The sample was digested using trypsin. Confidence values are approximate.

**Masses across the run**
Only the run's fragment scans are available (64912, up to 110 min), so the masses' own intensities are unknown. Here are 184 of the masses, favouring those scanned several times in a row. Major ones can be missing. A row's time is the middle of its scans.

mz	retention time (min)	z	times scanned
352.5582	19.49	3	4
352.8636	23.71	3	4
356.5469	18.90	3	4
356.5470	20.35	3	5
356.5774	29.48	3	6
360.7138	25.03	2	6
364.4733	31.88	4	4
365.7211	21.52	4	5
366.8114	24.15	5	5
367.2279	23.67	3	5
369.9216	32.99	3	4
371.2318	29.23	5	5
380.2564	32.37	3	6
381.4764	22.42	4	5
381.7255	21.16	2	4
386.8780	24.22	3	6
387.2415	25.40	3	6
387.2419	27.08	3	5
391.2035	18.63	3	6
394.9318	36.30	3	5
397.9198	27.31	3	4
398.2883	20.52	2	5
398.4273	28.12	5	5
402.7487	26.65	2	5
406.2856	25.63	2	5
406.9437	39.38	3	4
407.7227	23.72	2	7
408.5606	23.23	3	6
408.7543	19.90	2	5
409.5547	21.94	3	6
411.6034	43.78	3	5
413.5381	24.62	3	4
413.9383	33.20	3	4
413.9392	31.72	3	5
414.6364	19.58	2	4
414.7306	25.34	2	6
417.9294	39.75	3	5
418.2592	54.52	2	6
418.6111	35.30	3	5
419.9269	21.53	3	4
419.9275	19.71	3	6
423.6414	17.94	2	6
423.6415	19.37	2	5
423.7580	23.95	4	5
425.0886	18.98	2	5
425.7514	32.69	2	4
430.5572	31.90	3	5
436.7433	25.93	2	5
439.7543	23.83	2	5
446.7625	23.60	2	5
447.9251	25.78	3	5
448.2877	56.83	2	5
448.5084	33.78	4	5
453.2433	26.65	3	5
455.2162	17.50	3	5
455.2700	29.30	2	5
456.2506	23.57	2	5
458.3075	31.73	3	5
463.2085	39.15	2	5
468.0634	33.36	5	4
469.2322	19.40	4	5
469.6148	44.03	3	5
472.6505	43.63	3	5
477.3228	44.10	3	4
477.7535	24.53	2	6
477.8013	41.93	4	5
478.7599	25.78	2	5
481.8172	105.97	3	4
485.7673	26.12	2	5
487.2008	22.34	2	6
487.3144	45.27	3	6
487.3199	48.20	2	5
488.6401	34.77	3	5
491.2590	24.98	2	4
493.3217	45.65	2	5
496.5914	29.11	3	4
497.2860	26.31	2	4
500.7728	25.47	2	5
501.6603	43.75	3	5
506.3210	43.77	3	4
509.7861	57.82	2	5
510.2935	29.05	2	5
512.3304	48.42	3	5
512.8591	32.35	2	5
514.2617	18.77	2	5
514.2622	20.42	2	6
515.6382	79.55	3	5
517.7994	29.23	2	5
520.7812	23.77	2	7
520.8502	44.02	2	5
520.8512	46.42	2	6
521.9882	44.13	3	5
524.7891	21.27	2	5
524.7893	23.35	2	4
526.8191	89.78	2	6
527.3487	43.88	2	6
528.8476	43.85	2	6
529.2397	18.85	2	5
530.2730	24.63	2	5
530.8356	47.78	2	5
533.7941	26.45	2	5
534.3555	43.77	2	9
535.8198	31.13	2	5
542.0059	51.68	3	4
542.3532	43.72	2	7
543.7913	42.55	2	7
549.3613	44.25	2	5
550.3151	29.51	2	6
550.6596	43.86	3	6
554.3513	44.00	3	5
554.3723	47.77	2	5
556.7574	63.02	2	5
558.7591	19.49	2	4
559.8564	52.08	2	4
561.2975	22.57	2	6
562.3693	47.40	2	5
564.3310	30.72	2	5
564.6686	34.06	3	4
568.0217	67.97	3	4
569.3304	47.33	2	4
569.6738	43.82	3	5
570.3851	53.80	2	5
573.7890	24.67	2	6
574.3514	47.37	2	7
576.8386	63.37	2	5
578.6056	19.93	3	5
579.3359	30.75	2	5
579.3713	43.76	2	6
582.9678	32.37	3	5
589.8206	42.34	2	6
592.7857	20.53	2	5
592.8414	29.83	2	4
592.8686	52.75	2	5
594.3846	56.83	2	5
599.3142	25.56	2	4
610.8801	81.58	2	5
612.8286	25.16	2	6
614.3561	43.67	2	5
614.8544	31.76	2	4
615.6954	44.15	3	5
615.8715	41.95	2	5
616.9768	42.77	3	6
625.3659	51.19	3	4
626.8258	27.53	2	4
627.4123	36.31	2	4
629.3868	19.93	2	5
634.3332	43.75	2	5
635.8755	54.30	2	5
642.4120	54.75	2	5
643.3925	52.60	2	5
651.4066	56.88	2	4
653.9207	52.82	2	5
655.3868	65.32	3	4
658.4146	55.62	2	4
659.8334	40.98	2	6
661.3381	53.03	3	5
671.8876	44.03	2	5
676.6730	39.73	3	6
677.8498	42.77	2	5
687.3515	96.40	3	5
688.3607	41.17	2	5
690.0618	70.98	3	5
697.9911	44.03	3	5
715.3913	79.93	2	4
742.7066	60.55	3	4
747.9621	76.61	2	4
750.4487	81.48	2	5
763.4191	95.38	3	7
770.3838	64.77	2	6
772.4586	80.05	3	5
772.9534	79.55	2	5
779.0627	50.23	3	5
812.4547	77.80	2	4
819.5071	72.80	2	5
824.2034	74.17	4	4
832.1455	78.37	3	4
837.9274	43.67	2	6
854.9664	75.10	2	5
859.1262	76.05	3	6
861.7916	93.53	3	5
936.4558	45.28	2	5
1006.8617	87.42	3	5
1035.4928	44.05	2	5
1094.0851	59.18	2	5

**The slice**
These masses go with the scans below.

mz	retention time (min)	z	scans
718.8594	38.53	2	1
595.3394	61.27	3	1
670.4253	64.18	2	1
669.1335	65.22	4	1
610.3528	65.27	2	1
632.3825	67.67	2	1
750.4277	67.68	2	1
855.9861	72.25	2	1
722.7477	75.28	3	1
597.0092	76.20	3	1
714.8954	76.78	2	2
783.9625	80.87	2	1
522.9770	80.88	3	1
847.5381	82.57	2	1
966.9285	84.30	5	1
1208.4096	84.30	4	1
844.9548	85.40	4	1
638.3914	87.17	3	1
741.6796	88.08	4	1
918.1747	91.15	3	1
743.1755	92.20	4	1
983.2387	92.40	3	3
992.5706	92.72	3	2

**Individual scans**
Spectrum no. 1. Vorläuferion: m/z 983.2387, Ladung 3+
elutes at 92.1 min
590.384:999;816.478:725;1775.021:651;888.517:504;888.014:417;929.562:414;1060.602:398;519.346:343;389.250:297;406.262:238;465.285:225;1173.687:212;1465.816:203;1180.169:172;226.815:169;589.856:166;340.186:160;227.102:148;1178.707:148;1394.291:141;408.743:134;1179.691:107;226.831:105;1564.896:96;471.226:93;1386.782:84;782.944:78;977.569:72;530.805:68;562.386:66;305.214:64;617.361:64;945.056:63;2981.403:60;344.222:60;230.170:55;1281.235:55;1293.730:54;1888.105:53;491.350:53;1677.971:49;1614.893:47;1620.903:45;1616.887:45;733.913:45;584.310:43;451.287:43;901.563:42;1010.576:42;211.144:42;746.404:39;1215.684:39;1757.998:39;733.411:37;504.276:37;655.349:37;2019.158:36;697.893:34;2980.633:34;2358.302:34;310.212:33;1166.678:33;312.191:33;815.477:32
Interpretation: [TMTpro]-TLAPEIMIPLVATDK[TMTpro]ELDTLR, 0.99
Labelled peaks: 389.250 -> y3; 504.276 -> y4; 617.361 -> y5; 746.404 -> y6; 1178.707 -> y7; 589.856 -> y7++; 1293.730 -> y8; 697.893 -> y9++; 1465.816 -> y10; 733.411 -> y10++; 1564.896 -> y11; 782.944 -> y11++; 1677.971 -> y12; 1775.021 -> y13; 888.014 -> y13++; 1888.105 -> y14; 2019.158 -> y15; 406.262 -> b1; 519.346 -> b2; 590.384 -> b3; 816.478 -> b5; 929.562 -> b6; 1060.602 -> b7; 1173.687 -> b8; 1757.998 -> y13-NH3; 491.350 -> a2; 562.386 -> a3; 901.563 -> a6; 977.569 -> precursor-NH3+++; 211.144 -> int IP; 227.102 -> int PE; 310.212 -> int PLV; 340.186 -> int PEI; 471.226 -> int PEIM; 584.310 -> int PEIMI; 305.214 -> cleaved tag; 733.913 -> y10++ isotope; 888.517 -> y13++ isotope

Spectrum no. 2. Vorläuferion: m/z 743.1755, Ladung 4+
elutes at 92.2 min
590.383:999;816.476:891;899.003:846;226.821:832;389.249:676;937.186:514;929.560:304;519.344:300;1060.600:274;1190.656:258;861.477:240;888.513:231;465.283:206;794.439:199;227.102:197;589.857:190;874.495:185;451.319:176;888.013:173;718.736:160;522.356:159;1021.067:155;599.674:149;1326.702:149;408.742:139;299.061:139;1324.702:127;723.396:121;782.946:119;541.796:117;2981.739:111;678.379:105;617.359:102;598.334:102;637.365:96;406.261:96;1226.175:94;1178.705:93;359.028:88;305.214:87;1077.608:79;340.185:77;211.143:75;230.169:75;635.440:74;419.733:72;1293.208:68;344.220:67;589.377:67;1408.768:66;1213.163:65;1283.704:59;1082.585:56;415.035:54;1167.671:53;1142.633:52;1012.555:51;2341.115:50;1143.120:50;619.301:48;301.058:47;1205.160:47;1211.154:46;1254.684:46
Against scan 1, this peptide measures about 21.98 Da heavier. The peaks in common include that scan's b3, b5, b6, b7, y3, y5, y7 and y7++. Shifted by that mass, divided by the ion's charge: scan 1's y13++ to 899.003.
Interpretation: [TMTpro]-TLAPEIMIPLVATDK[TMTpro]ELDTLR, carrying a sodium ion in place of a proton (+21.982 Da) at an undetermined site, 0.90
Labelled peaks: 389.249 -> y3; 617.359 -> y5; 1178.705 -> y7; 589.857 -> y7++; 899.003 -> y13++; 599.674 -> y13+++; 637.365 -> y14+++; 1021.067 -> y15++; 1077.608 -> y16++; 718.736 -> y16+++; 1190.656 -> y18++; 1226.175 -> y19++; 406.261 -> b1; 519.344 -> b2; 590.383 -> b3; 816.476 -> b5; 929.560 -> b6; 1060.600 -> b7; 1012.555 -> y15-NH3++; 211.143 -> int IP; 227.102 -> int PE; 340.185 -> int PEI; 619.301 -> int PLVATD[Cation:Na]; 305.214 -> cleaved tag

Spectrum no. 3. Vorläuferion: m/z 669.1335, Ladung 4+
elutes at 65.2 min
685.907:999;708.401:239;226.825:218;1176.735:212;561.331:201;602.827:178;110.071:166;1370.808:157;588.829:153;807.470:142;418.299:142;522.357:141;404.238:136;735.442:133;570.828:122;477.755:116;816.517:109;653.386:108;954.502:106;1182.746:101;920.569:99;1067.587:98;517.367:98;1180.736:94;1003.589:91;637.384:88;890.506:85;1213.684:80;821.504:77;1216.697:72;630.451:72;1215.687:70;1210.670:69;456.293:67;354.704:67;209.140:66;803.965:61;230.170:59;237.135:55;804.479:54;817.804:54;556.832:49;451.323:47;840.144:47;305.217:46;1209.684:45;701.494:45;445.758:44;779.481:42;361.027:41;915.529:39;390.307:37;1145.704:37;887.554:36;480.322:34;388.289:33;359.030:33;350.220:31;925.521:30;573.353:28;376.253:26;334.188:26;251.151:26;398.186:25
Interpretation: [TMTpro]-AGQFVM[Oxidation]LHVPQGEAK[TMTpro]PALR, 0.99
Labelled peaks: 456.293 -> y4; 480.322 -> y6++; 1145.704 -> y8; 573.353 -> y8++; 637.384 -> y9++; 1370.808 -> y10; 685.907 -> y10++; 735.442 -> y11++; 803.965 -> y12++; 376.253 -> b1; 561.331 -> b3; 708.401 -> b4; 807.470 -> b5; 954.502 -> b6; 1067.587 -> b7; 602.827 -> b8++; 925.521 -> y14-NH3++; 890.506 -> b6-CH4SO; 1003.589 -> b7-CH4SO; 209.140 -> int HV-CO; 237.135 -> int HV; 251.151 -> int LH; 334.188 -> int HVP; 350.220 -> int LHV; 398.186 -> int M[Oxidation]LH; 915.529 -> int PQGEAK[TMTpro]; 110.071 -> imm H; 305.217 -> cleaved tag

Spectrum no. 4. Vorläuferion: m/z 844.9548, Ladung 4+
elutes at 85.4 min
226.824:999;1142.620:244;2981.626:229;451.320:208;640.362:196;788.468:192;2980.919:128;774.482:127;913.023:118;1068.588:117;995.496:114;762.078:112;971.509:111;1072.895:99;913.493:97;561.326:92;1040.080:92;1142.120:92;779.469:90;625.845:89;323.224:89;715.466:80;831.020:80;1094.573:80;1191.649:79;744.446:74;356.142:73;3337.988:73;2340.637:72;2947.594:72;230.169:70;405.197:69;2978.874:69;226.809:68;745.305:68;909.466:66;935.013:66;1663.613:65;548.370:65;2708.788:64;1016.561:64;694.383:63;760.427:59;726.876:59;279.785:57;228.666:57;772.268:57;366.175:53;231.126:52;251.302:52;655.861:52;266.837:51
Interpretation: [TMTpro]-FSTPEEVFGPLSIQALK[TMTpro]DEGRYER, 0.90
Labelled peaks: 405.197 -> y6++; 935.013 -> y13++; 1040.080 -> y15++; 1068.588 -> y16++; 1142.120 -> y17++; 1191.649 -> y18++; 640.362 -> b3; 995.496 -> b6; 1094.573 -> b7; 1142.620 -> y17++ isotope

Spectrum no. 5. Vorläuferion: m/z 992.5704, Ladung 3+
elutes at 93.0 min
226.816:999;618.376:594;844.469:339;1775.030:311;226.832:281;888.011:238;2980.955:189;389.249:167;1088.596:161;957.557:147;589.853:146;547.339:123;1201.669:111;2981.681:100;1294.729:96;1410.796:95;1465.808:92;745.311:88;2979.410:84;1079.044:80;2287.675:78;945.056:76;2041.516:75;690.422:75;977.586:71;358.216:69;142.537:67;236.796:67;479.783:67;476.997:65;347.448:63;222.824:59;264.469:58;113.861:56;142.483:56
Interpretation: [TMTpro]-T[Formyl]LAPEIMIPLVATDK[TMTpro]ELDTLR, 0.40; something unlisted, 0.60
Labelled peaks: 389.249 -> y3; 589.853 -> y7++; 1465.808 -> y10; 1775.030 -> y13; 888.011 -> y13++; 547.339 -> b2; 618.376 -> b3; 844.469 -> b5; 957.557 -> b6; 1088.596 -> b7; 1201.669 -> b8; 358.216 -> int IMI

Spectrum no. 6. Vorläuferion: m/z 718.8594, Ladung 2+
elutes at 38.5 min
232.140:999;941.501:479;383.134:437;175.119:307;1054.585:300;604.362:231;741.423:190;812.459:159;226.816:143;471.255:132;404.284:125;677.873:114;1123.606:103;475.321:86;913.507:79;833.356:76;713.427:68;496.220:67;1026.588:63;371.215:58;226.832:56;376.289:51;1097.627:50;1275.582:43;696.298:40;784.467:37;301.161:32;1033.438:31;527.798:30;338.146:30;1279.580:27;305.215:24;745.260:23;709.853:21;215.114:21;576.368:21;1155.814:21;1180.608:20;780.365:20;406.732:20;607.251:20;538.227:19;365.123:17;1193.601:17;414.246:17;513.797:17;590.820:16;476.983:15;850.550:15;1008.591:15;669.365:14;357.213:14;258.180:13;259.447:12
Interpretation: [TMTpro]-VAEHAEIC[Trioxidation]GR, 0.90
Labelled peaks: 175.119 -> y1; 232.140 -> y2; 383.134 -> y3; 496.220 -> y4; 696.298 -> y6; 833.356 -> y7; 1033.438 -> y9; 404.284 -> b1; 475.321 -> b2; 604.362 -> b3; 741.423 -> b4; 812.459 -> b5; 406.732 -> b5++; 941.501 -> b6; 471.255 -> b6++; 1054.585 -> b7; 527.798 -> b7++; 215.114 -> y2-NH3; 365.123 -> y3-H2O; 607.251 -> y5-H2O; 376.289 -> a1; 576.368 -> a3; 713.427 -> a4; 784.467 -> a5; 913.507 -> a6; 1026.588 -> a7; 709.853 -> precursor-H2O++; 338.146 -> int AEH; 305.215 -> cleaved tag

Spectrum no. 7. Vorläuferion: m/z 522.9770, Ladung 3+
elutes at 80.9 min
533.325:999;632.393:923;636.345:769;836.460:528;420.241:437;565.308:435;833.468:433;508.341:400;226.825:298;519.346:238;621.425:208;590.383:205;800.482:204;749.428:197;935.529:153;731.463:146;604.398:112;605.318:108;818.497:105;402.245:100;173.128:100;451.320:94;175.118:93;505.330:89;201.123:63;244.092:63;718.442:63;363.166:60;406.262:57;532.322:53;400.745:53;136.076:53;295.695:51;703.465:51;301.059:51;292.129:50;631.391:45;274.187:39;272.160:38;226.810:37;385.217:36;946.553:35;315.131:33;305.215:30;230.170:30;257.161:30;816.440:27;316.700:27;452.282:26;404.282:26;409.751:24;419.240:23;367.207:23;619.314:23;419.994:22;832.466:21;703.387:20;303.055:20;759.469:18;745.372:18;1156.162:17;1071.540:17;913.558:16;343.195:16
Interpretation: [TMTpro]-DLVVSLAYQVR, 0.99
Labelled peaks: 175.118 -> y1; 274.187 -> y2; 402.245 -> y3; 565.308 -> y4; 636.345 -> y5; 749.428 -> y6; 836.460 -> y7; 935.529 -> y8; 420.241 -> b1; 533.325 -> b2; 632.393 -> b3; 731.463 -> b4; 818.497 -> b5; 257.161 -> y2-NH3; 385.217 -> y3-NH3; 619.314 -> y5-NH3; 800.482 -> b5-H2O; 913.558 -> b6-H2O; 505.330 -> a2; 604.398 -> a3; 703.465 -> a4; 173.128 -> int SL-CO; 201.123 -> int SL; 272.160 -> int SLA; 292.129 -> int YQ; 363.166 -> int AYQ; 136.076 -> imm Y; 305.215 -> cleaved tag

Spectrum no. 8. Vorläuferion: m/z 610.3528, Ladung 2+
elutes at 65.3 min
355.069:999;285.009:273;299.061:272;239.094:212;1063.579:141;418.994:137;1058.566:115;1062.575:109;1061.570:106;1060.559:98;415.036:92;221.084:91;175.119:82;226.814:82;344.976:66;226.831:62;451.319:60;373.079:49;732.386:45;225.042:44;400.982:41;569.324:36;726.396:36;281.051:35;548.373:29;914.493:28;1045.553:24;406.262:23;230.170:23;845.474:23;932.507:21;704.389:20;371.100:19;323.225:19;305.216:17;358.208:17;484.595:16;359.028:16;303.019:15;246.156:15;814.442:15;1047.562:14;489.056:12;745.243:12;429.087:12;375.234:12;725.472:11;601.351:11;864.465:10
Interpretation: [TMTpro]-TYYLSLR, 0.90
Labelled peaks: 175.119 -> y1; 375.234 -> y3; 814.442 -> y6; 406.262 -> b1; 569.324 -> b2; 732.386 -> b3; 845.474 -> b4; 932.507 -> b5; 358.208 -> y3-NH3; 914.493 -> b5-H2O; 704.389 -> a3; 601.351 -> precursor-H2O++; 305.216 -> cleaved tag

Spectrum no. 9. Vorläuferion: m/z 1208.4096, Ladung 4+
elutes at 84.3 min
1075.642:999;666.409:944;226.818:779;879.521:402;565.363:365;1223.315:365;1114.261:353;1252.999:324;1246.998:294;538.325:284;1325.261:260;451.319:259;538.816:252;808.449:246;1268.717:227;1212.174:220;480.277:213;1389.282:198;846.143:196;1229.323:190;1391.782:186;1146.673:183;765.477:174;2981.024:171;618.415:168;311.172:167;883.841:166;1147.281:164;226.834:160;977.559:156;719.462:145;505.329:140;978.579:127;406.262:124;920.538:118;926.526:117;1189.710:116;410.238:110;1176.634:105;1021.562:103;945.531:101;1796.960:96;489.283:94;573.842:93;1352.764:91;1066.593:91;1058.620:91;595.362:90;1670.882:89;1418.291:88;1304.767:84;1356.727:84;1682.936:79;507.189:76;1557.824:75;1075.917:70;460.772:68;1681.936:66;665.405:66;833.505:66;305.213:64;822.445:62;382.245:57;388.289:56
Interpretation: [TMTpro]-TVLTNSGVLYITDDGK[TMTpro]HIIQGPMYDVSGTAPVNVTNK[TMTpro], 0.99
Labelled peaks: 451.319 -> y1; 565.363 -> y2; 666.409 -> y3; 765.477 -> y4; 879.521 -> y5; 978.579 -> y6; 1075.642 -> y7; 538.325 -> y7++; 1146.673 -> y8; 573.842 -> y8++; 1391.782 -> y11; 406.262 -> b1; 505.329 -> b2; 618.415 -> b3; 719.462 -> b4; 833.505 -> b5; 920.538 -> b6; 977.559 -> b7; 1189.710 -> b9; 1352.764 -> b10; 1681.936 -> b13; 1796.960 -> b14; 1212.174 -> b17++; 808.449 -> b17+++; 1268.717 -> b18++; 846.143 -> b18+++; 1325.261 -> b19++; 883.841 -> b19+++; 1389.282 -> b20++; 926.526 -> b20+++; 945.531 -> b21+++; 1021.562 -> b23+++; 1075.917 -> b24+++; 1670.882 -> b25++; 1114.261 -> b25+++; 1147.281 -> b26+++; 1058.620 -> b8-H2O; 311.172 -> int PVN; 410.238 -> int PVNV; 507.189 -> int PMYD; 305.213 -> cleaved tag; 1682.936 -> b13 isotope

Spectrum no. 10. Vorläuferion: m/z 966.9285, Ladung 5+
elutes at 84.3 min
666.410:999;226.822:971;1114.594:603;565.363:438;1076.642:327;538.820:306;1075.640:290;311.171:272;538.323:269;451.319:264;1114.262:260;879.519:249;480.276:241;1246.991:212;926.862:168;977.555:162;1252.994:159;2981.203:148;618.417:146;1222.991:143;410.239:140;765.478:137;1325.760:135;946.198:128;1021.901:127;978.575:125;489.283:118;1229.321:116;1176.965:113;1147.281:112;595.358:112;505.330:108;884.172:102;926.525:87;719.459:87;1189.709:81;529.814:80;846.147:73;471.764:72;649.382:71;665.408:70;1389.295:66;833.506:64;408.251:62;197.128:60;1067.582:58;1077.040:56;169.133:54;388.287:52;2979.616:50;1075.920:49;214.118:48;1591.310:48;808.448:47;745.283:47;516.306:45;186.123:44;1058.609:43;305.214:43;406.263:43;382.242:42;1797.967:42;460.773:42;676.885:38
The same neutral mass as scan 9, in a different charge state and at about the same time. Recurring here: scan 9's b26+++, y1, y2, y3, y4, y5, y7 and y7++.
Interpretation: [TMTpro]-TVLTNSGVLYITDDGK[TMTpro]HIIQGPMYDVSGTAPVNVTNK[TMTpro], 0.99
Labelled peaks: 451.319 -> y1; 565.363 -> y2; 666.410 -> y3; 765.478 -> y4; 879.519 -> y5; 1075.640 -> y7; 538.323 -> y7++; 406.263 -> b1; 505.330 -> b2; 618.417 -> b3; 719.459 -> b4; 833.506 -> b5; 977.555 -> b7; 1189.709 -> b9; 808.448 -> b17+++; 846.147 -> b18+++; 1389.295 -> b20++; 926.525 -> b20+++; 1075.920 -> b24+++; 1114.262 -> b25+++; 1147.281 -> b26+++; 649.382 -> y3-NH3; 529.814 -> y7-NH3++; 1058.609 -> b8-H2O; 169.133 -> int PV-CO; 186.123 -> int VN-CO; 197.128 -> int PV; 214.118 -> int VN; 311.171 -> int PVN; 410.239 -> int PVNV; 305.214 -> cleaved tag; 538.820 -> y7++ isotope; 926.862 -> b20+++ isotope; 1076.642 -> y7 isotope; 1114.594 -> b25+++ isotope

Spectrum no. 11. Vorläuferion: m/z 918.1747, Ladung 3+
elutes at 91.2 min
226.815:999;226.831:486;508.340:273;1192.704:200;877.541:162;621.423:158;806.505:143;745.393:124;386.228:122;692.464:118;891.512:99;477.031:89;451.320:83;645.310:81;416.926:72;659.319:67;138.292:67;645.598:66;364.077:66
Interpretation: no confident match

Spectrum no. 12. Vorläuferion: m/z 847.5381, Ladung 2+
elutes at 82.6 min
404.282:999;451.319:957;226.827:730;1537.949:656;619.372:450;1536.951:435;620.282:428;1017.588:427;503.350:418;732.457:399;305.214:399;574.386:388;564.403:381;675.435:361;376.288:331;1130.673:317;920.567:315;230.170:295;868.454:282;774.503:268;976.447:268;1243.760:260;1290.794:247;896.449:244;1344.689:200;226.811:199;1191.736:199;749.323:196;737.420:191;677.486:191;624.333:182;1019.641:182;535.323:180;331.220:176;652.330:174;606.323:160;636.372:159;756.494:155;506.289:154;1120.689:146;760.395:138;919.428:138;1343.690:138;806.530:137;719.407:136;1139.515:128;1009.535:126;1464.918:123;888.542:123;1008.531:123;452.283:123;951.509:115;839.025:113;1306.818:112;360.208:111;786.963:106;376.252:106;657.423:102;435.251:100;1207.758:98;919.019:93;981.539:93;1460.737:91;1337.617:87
Interpretation: [TMTpro]-VVATVNELIK[TMTpro], 0.99
Labelled peaks: 451.319 -> y1; 564.403 -> y2; 677.486 -> y3; 806.530 -> y4; 920.567 -> y5; 1019.641 -> y6; 1120.689 -> y7; 1290.794 -> y9; 404.282 -> b1; 503.350 -> b2; 574.386 -> b3; 675.435 -> b4; 774.503 -> b5; 888.542 -> b6; 1017.588 -> b7; 1130.673 -> b8; 1243.760 -> b9; 657.423 -> b4-H2O; 756.494 -> b5-H2O; 376.288 -> a1; 839.025 -> precursor-NH3++; 305.214 -> cleaved tag

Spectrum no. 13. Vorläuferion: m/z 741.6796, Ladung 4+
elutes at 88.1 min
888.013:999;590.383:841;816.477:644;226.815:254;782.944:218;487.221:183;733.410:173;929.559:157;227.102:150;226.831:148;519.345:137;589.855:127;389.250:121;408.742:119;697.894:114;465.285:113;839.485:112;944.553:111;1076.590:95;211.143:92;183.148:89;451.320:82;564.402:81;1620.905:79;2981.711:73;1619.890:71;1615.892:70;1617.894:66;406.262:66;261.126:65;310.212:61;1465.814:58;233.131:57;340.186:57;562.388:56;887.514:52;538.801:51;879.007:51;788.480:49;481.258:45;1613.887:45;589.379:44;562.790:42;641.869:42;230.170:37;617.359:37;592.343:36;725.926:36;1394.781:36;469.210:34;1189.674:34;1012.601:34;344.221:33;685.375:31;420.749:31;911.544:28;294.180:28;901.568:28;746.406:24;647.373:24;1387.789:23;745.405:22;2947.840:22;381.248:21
Compared with scan 1, this peptide measures about 16.00 Da heavier. The peaks in common include that scan's y5, y6, y7++, y9++, y10, y10++, y11++ and y13++. Shifted by that mass: scan 1's b7 to 1076.590, b8 to 1189.674.
Interpretation: [TMTpro]-TLAPEIM[Oxidation]IPLVATDK[TMTpro]ELDTLR, 0.99
Labelled peaks: 389.250 -> y3; 617.359 -> y5; 746.406 -> y6; 589.855 -> y7++; 647.373 -> y8++; 1394.781 -> y9; 697.894 -> y9++; 1465.814 -> y10; 733.410 -> y10++; 782.944 -> y11++; 839.485 -> y12++; 888.013 -> y13++; 592.343 -> y13+++; 944.553 -> y14++; 406.262 -> b1; 519.345 -> b2; 590.383 -> b3; 816.477 -> b5; 929.559 -> b6; 1076.590 -> b7; 1189.674 -> b8; 879.007 -> y13-H2O++; 911.544 -> b6-H2O; 1012.601 -> b7-CH4SO; 562.388 -> a3; 788.480 -> a5; 901.568 -> a6; 183.148 -> int IP-CO; 211.143 -> int IP; 227.102 -> int PE; 233.131 -> int IM[Oxidation]-CO; 261.126 -> int IM[Oxidation]; 310.212 -> int PLV; 340.186 -> int PEI; 381.248 -> int PLVA; 487.221 -> int PEIM[Oxidation]

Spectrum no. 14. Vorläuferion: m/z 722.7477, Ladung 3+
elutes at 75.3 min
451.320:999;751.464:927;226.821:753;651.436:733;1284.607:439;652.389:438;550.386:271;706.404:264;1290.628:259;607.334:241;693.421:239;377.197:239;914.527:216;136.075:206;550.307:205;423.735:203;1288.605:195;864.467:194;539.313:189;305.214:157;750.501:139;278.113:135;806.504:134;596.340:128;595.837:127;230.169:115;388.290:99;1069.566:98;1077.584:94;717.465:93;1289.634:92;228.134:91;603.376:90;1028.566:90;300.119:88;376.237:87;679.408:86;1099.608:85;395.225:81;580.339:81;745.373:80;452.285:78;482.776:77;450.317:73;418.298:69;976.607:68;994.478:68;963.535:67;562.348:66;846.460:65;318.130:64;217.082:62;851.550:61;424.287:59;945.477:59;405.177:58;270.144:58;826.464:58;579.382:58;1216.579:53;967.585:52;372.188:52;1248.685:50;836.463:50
Interpretation: [TMTpro]-AYLVYNATDTVTVK[TMTpro], 0.99
Labelled peaks: 451.320 -> y1; 550.386 -> y2; 651.436 -> y3; 750.501 -> y4; 851.550 -> y5; 539.313 -> b2; 751.464 -> b4; 914.527 -> b5; 1028.566 -> b6; 1099.608 -> b7; 300.119 -> int TDT-H2O; 318.130 -> int TDT; 136.075 -> imm Y; 305.214 -> cleaved tag
Probably co-isolated: [TMTpro]-FQVFGADAMR [z=2] - 377.197 -> y3; 580.339 -> b2; 679.408 -> b3; 994.478 -> y9; 1069.566 -> b7

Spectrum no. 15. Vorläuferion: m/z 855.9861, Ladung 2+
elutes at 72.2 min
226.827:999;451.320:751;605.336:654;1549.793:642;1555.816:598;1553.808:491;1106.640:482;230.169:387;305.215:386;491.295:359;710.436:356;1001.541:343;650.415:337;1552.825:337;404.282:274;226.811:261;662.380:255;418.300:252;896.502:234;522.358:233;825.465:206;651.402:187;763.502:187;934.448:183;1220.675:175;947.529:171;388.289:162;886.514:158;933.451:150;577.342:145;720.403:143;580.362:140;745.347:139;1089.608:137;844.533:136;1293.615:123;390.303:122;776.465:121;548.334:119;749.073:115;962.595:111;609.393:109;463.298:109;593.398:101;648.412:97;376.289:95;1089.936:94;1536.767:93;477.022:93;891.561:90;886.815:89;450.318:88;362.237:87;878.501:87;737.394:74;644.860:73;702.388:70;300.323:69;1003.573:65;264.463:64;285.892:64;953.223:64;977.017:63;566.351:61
Interpretation: [TMTpro]-WNPLADTSAK[TMTpro], 0.99
Labelled peaks: 451.320 -> y1; 522.358 -> y2; 609.393 -> y3; 710.436 -> y4; 825.465 -> y5; 896.502 -> y6; 1106.640 -> y8; 1220.675 -> y9; 491.295 -> b1; 605.336 -> b2; 702.388 -> b3; 886.514 -> b5; 1001.541 -> b6; 878.501 -> y6-H2O; 1089.608 -> y8-NH3; 463.298 -> a1; 577.342 -> a2; 305.215 -> cleaved tag

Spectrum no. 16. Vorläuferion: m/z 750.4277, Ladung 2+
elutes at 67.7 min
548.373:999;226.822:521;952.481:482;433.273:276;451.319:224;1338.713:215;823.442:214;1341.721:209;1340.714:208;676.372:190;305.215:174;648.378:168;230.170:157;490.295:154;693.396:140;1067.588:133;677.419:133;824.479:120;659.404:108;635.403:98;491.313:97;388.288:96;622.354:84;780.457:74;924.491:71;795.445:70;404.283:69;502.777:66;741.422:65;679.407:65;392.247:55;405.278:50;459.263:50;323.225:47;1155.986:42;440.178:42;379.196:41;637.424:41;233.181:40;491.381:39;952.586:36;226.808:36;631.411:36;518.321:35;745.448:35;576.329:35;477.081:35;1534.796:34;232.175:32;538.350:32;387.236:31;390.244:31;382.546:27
Interpretation: [TMTpro]-QGWFEPK[TMTpro], 0.99
Labelled peaks: 451.319 -> y1; 548.373 -> y2; 677.419 -> y3; 824.479 -> y4; 1067.588 -> y6; 433.273 -> b1; 490.295 -> b2; 676.372 -> b3; 823.442 -> b4; 952.481 -> b5; 659.404 -> y3-H2O; 405.278 -> a1; 648.378 -> a3; 795.445 -> a4; 924.491 -> a5; 741.422 -> precursor-H2O++; 305.215 -> cleaved tag

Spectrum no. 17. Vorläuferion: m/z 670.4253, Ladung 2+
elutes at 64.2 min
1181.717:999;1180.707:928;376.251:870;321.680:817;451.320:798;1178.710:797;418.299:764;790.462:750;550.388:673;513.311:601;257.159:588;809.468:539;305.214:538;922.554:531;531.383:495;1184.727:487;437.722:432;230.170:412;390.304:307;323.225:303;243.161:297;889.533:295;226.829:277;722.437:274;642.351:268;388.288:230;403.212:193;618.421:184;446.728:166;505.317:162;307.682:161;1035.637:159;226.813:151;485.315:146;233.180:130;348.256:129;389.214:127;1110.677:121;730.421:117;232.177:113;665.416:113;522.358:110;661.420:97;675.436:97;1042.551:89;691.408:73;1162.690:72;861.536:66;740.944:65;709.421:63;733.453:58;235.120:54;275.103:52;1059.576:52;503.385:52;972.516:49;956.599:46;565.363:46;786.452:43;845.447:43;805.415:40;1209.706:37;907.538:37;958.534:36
Interpretation: [TMTpro]-LLSGDVK[TMTpro], 0.90; [TMTpro]-LISGDVK[TMTpro], 0.10
Leucine and isoleucine cannot be told apart here.
Labelled peaks (first sequence): 451.320 -> y1; 550.388 -> y2; 665.416 -> y3; 722.437 -> y4; 809.468 -> y5; 922.554 -> y6; 418.299 -> b1; 531.383 -> b2; 675.436 -> b4; 790.462 -> b5; 889.533 -> b6; 390.304 -> a1; 503.385 -> a2; 861.536 -> a6; 661.420 -> precursor-H2O++; 305.214 -> cleaved tag

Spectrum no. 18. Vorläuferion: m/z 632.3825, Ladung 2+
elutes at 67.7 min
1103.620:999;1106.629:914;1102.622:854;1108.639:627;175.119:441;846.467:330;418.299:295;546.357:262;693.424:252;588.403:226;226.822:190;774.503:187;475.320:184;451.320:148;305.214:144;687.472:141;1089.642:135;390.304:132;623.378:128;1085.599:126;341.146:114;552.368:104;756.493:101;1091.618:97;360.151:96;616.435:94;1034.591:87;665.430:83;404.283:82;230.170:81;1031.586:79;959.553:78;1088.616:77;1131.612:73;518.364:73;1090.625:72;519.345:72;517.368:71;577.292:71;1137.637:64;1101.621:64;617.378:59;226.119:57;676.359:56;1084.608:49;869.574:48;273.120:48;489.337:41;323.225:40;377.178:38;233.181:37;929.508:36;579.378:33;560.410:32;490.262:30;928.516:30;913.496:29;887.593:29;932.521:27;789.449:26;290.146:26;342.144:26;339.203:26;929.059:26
Interpretation: [TMTpro]-IGLVSISDR, 0.99
Labelled peaks: 175.119 -> y1; 290.146 -> y2; 377.178 -> y3; 490.262 -> y4; 577.292 -> y5; 676.359 -> y6; 789.449 -> y7; 846.467 -> y8; 418.299 -> b1; 475.320 -> b2; 588.403 -> b3; 687.472 -> b4; 774.503 -> b5; 887.593 -> b6; 1089.642 -> b8; 273.120 -> y2-NH3; 360.151 -> y3-NH3; 756.493 -> b5-H2O; 869.574 -> b6-H2O; 390.304 -> a1; 560.410 -> a3; 623.378 -> precursor-H2O++; 305.214 -> cleaved tag

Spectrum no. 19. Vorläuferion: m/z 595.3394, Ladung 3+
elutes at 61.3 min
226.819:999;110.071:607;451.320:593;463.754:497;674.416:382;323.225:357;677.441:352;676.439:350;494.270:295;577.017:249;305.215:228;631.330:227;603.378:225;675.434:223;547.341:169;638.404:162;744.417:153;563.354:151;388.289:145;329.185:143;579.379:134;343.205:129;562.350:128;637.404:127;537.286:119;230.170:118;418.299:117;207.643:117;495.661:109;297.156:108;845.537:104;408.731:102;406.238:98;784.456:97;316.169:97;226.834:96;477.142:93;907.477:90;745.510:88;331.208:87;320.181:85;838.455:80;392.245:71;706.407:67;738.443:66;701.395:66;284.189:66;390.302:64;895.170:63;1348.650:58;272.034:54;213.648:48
Interpretation: [TMTpro]-LANAHDFIM[Oxidation]K[TMTpro], 0.99
Labelled peaks: 451.320 -> y1; 418.299 -> b1; 603.378 -> b3; 674.416 -> b4; 406.238 -> b5++; 463.754 -> b6++; 537.286 -> b7++; 390.302 -> a1; 110.071 -> imm H; 305.215 -> cleaved tag

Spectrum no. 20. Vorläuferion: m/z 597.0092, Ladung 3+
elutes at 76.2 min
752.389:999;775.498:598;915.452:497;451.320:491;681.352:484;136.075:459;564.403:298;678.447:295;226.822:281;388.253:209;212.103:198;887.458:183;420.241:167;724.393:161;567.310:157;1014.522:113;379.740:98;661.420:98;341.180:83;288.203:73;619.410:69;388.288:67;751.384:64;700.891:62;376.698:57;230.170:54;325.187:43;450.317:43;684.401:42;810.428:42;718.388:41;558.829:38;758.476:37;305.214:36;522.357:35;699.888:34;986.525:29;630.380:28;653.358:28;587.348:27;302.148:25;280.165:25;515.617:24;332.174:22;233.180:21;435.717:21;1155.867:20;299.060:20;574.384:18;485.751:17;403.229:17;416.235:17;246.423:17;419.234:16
Interpretation: [TMTpro]-DFNAYVPNLK[TMTpro], 0.99
Labelled peaks: 451.320 -> y1; 564.403 -> y2; 678.447 -> y3; 775.498 -> y4; 388.253 -> y4++; 420.241 -> b1; 567.310 -> b2; 681.352 -> b3; 752.389 -> b4; 915.452 -> b5; 1014.522 -> b6; 661.420 -> y3-NH3; 758.476 -> y4-NH3; 379.740 -> y4-NH3++; 653.358 -> a3; 724.393 -> a4; 887.458 -> a5; 986.525 -> a6; 212.103 -> int PN; 325.187 -> int PNL; 136.075 -> imm Y; 305.214 -> cleaved tag

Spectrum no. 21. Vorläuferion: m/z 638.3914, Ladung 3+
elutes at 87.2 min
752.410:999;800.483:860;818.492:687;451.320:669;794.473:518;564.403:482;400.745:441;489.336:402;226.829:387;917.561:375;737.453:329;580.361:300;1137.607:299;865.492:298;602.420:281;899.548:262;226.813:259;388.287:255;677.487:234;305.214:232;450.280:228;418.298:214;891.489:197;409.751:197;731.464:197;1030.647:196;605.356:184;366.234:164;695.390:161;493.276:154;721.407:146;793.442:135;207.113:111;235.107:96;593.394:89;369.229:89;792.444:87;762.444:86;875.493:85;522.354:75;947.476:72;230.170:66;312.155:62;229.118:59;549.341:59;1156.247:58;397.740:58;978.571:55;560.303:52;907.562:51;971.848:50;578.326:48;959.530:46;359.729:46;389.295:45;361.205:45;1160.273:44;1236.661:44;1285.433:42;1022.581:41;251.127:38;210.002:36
Interpretation: [TMTpro]-LYGVGIDDVLIK[TMTpro], 0.99
Labelled peaks: 451.320 -> y1; 564.403 -> y2; 677.487 -> y3; 418.298 -> b1; 737.453 -> b4; 794.473 -> b5; 907.562 -> b6; 1022.581 -> b7; 1137.607 -> b8; 305.214 -> cleaved tag

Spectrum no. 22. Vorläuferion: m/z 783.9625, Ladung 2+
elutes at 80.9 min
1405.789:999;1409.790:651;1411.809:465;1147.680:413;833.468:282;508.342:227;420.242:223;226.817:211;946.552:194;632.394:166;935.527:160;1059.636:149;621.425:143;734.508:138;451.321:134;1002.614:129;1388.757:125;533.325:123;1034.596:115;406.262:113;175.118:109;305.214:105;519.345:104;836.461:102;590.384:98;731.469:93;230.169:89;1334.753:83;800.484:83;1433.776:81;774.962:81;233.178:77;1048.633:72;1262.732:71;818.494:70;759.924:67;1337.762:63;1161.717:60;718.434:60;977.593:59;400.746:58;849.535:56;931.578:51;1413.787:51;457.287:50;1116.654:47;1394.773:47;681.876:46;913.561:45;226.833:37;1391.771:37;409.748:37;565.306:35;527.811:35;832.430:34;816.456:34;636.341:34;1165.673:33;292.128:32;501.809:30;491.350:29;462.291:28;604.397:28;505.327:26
Same neutral mass as scan 7, at another charge and at about the same time. Shared peaks include scan 7's b2, b3, b5, y1, y4, y5, y7 and y8.
Interpretation: [TMTpro]-DLVVSLAYQVR, 0.99
Labelled peaks: 175.118 -> y1; 565.306 -> y4; 636.341 -> y5; 836.461 -> y7; 935.527 -> y8; 1034.596 -> y9; 1147.680 -> y10; 420.242 -> b1; 533.325 -> b2; 632.394 -> b3; 818.494 -> b5; 931.578 -> b6; 1002.614 -> b7; 1165.673 -> b8; 800.484 -> b5-H2O; 913.561 -> b6-H2O; 505.327 -> a2; 604.397 -> a3; 774.962 -> precursor-H2O++; 305.214 -> cleaved tag
Probably co-isolated: [TMTpro]-TLAQDILGK[TMTpro] [z=2] - 451.321 -> y1; 508.342 -> y2; 519.345 -> b2; 590.384 -> b3; 621.425 -> y3; 734.508 -> y4; 833.468 -> b5; 849.535 -> y5; 946.552 -> b6; 977.593 -> y6; 1048.633 -> y7; 1059.636 -> b7; 1116.654 -> b8; 1161.717 -> y8

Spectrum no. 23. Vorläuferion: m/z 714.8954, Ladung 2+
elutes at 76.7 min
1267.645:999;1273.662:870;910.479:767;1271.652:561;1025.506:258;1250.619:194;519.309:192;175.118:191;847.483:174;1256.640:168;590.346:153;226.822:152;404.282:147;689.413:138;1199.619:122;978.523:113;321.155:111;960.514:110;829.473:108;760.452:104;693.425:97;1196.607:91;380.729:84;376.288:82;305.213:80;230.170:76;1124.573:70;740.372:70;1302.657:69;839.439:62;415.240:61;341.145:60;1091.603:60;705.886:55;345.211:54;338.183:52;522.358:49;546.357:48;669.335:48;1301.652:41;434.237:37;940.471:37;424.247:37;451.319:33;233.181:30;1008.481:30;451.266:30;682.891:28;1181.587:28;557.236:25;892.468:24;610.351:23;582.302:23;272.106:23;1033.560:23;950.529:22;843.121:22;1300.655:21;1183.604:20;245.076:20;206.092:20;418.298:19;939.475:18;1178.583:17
Interpretation: [TMTpro]-VDAVASMIYR, 0.99
Labelled peaks: 175.118 -> y1; 338.183 -> y2; 451.266 -> y3; 582.302 -> y4; 669.335 -> y5; 740.372 -> y6; 839.439 -> y7; 910.479 -> y8; 1025.506 -> y9; 404.282 -> b1; 519.309 -> b2; 590.346 -> b3; 689.413 -> b4; 760.452 -> b5; 847.483 -> b6; 978.523 -> b7; 1091.603 -> b8; 321.155 -> y2-NH3; 434.237 -> y3-NH3; 892.468 -> y8-H2O; 1008.481 -> y9-NH3; 829.473 -> b6-H2O; 960.514 -> b7-H2O; 376.288 -> a1; 950.529 -> a7; 705.886 -> precursor-H2O++; 305.213 -> cleaved tag

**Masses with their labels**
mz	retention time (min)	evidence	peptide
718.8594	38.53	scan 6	[TMTpro]-VAEHAEIC[Trioxidation]GR
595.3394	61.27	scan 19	[TMTpro]-LANAHDFIM[Oxidation]K[TMTpro]
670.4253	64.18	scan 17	[TMTpro]-LLSGDVK[TMTpro]
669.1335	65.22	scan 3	[TMTpro]-AGQFVM[Oxidation]LHVPQGEAK[TMTpro]PALR
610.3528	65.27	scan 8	[TMTpro]-TYYLSLR
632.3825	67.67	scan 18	[TMTpro]-IGLVSISDR
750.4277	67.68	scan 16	[TMTpro]-QGWFEPK[TMTpro]
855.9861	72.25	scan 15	[TMTpro]-WNPLADTSAK[TMTpro]
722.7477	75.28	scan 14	[TMTpro]-AYLVYNATDTVTVK[TMTpro]
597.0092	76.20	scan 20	[TMTpro]-DFNAYVPNLK[TMTpro]
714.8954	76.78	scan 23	[TMTpro]-VDAVASMIYR
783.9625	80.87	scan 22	[TMTpro]-DLVVSLAYQVR
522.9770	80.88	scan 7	[TMTpro]-DLVVSLAYQVR
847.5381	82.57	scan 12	[TMTpro]-VVATVNELIK[TMTpro]
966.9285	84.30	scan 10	[TMTpro]-TVLTNSGVLYITDDGK[TMTpro]HIIQGPMYDVSGTAPVNVTNK[TMTpro]
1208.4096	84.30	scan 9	[TMTpro]-TVLTNSGVLYITDDGK[TMTpro]HIIQGPMYDVSGTAPVNVTNK[TMTpro]
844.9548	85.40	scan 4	[TMTpro]-FSTPEEVFGPLSIQALK[TMTpro]DEGRYER
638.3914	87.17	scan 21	[TMTpro]-LYGVGIDDVLIK[TMTpro]
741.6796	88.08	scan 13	[TMTpro]-TLAPEIM[Oxidation]IPLVATDK[TMTpro]ELDTLR
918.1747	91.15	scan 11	unknown
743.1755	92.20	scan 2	[TMTpro]-TLAPEIMIPLVATDK[TMTpro]ELDTLR and a sodium ion in place of a proton (+21.982 Da), position not fixed by the fragments
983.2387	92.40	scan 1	[TMTpro]-TLAPEIMIPLVATDK[TMTpro]ELDTLR
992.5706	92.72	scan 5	[TMTpro]-T[Formyl]LAPEIMIPLVATDK[TMTpro]ELDTLR (only a guess)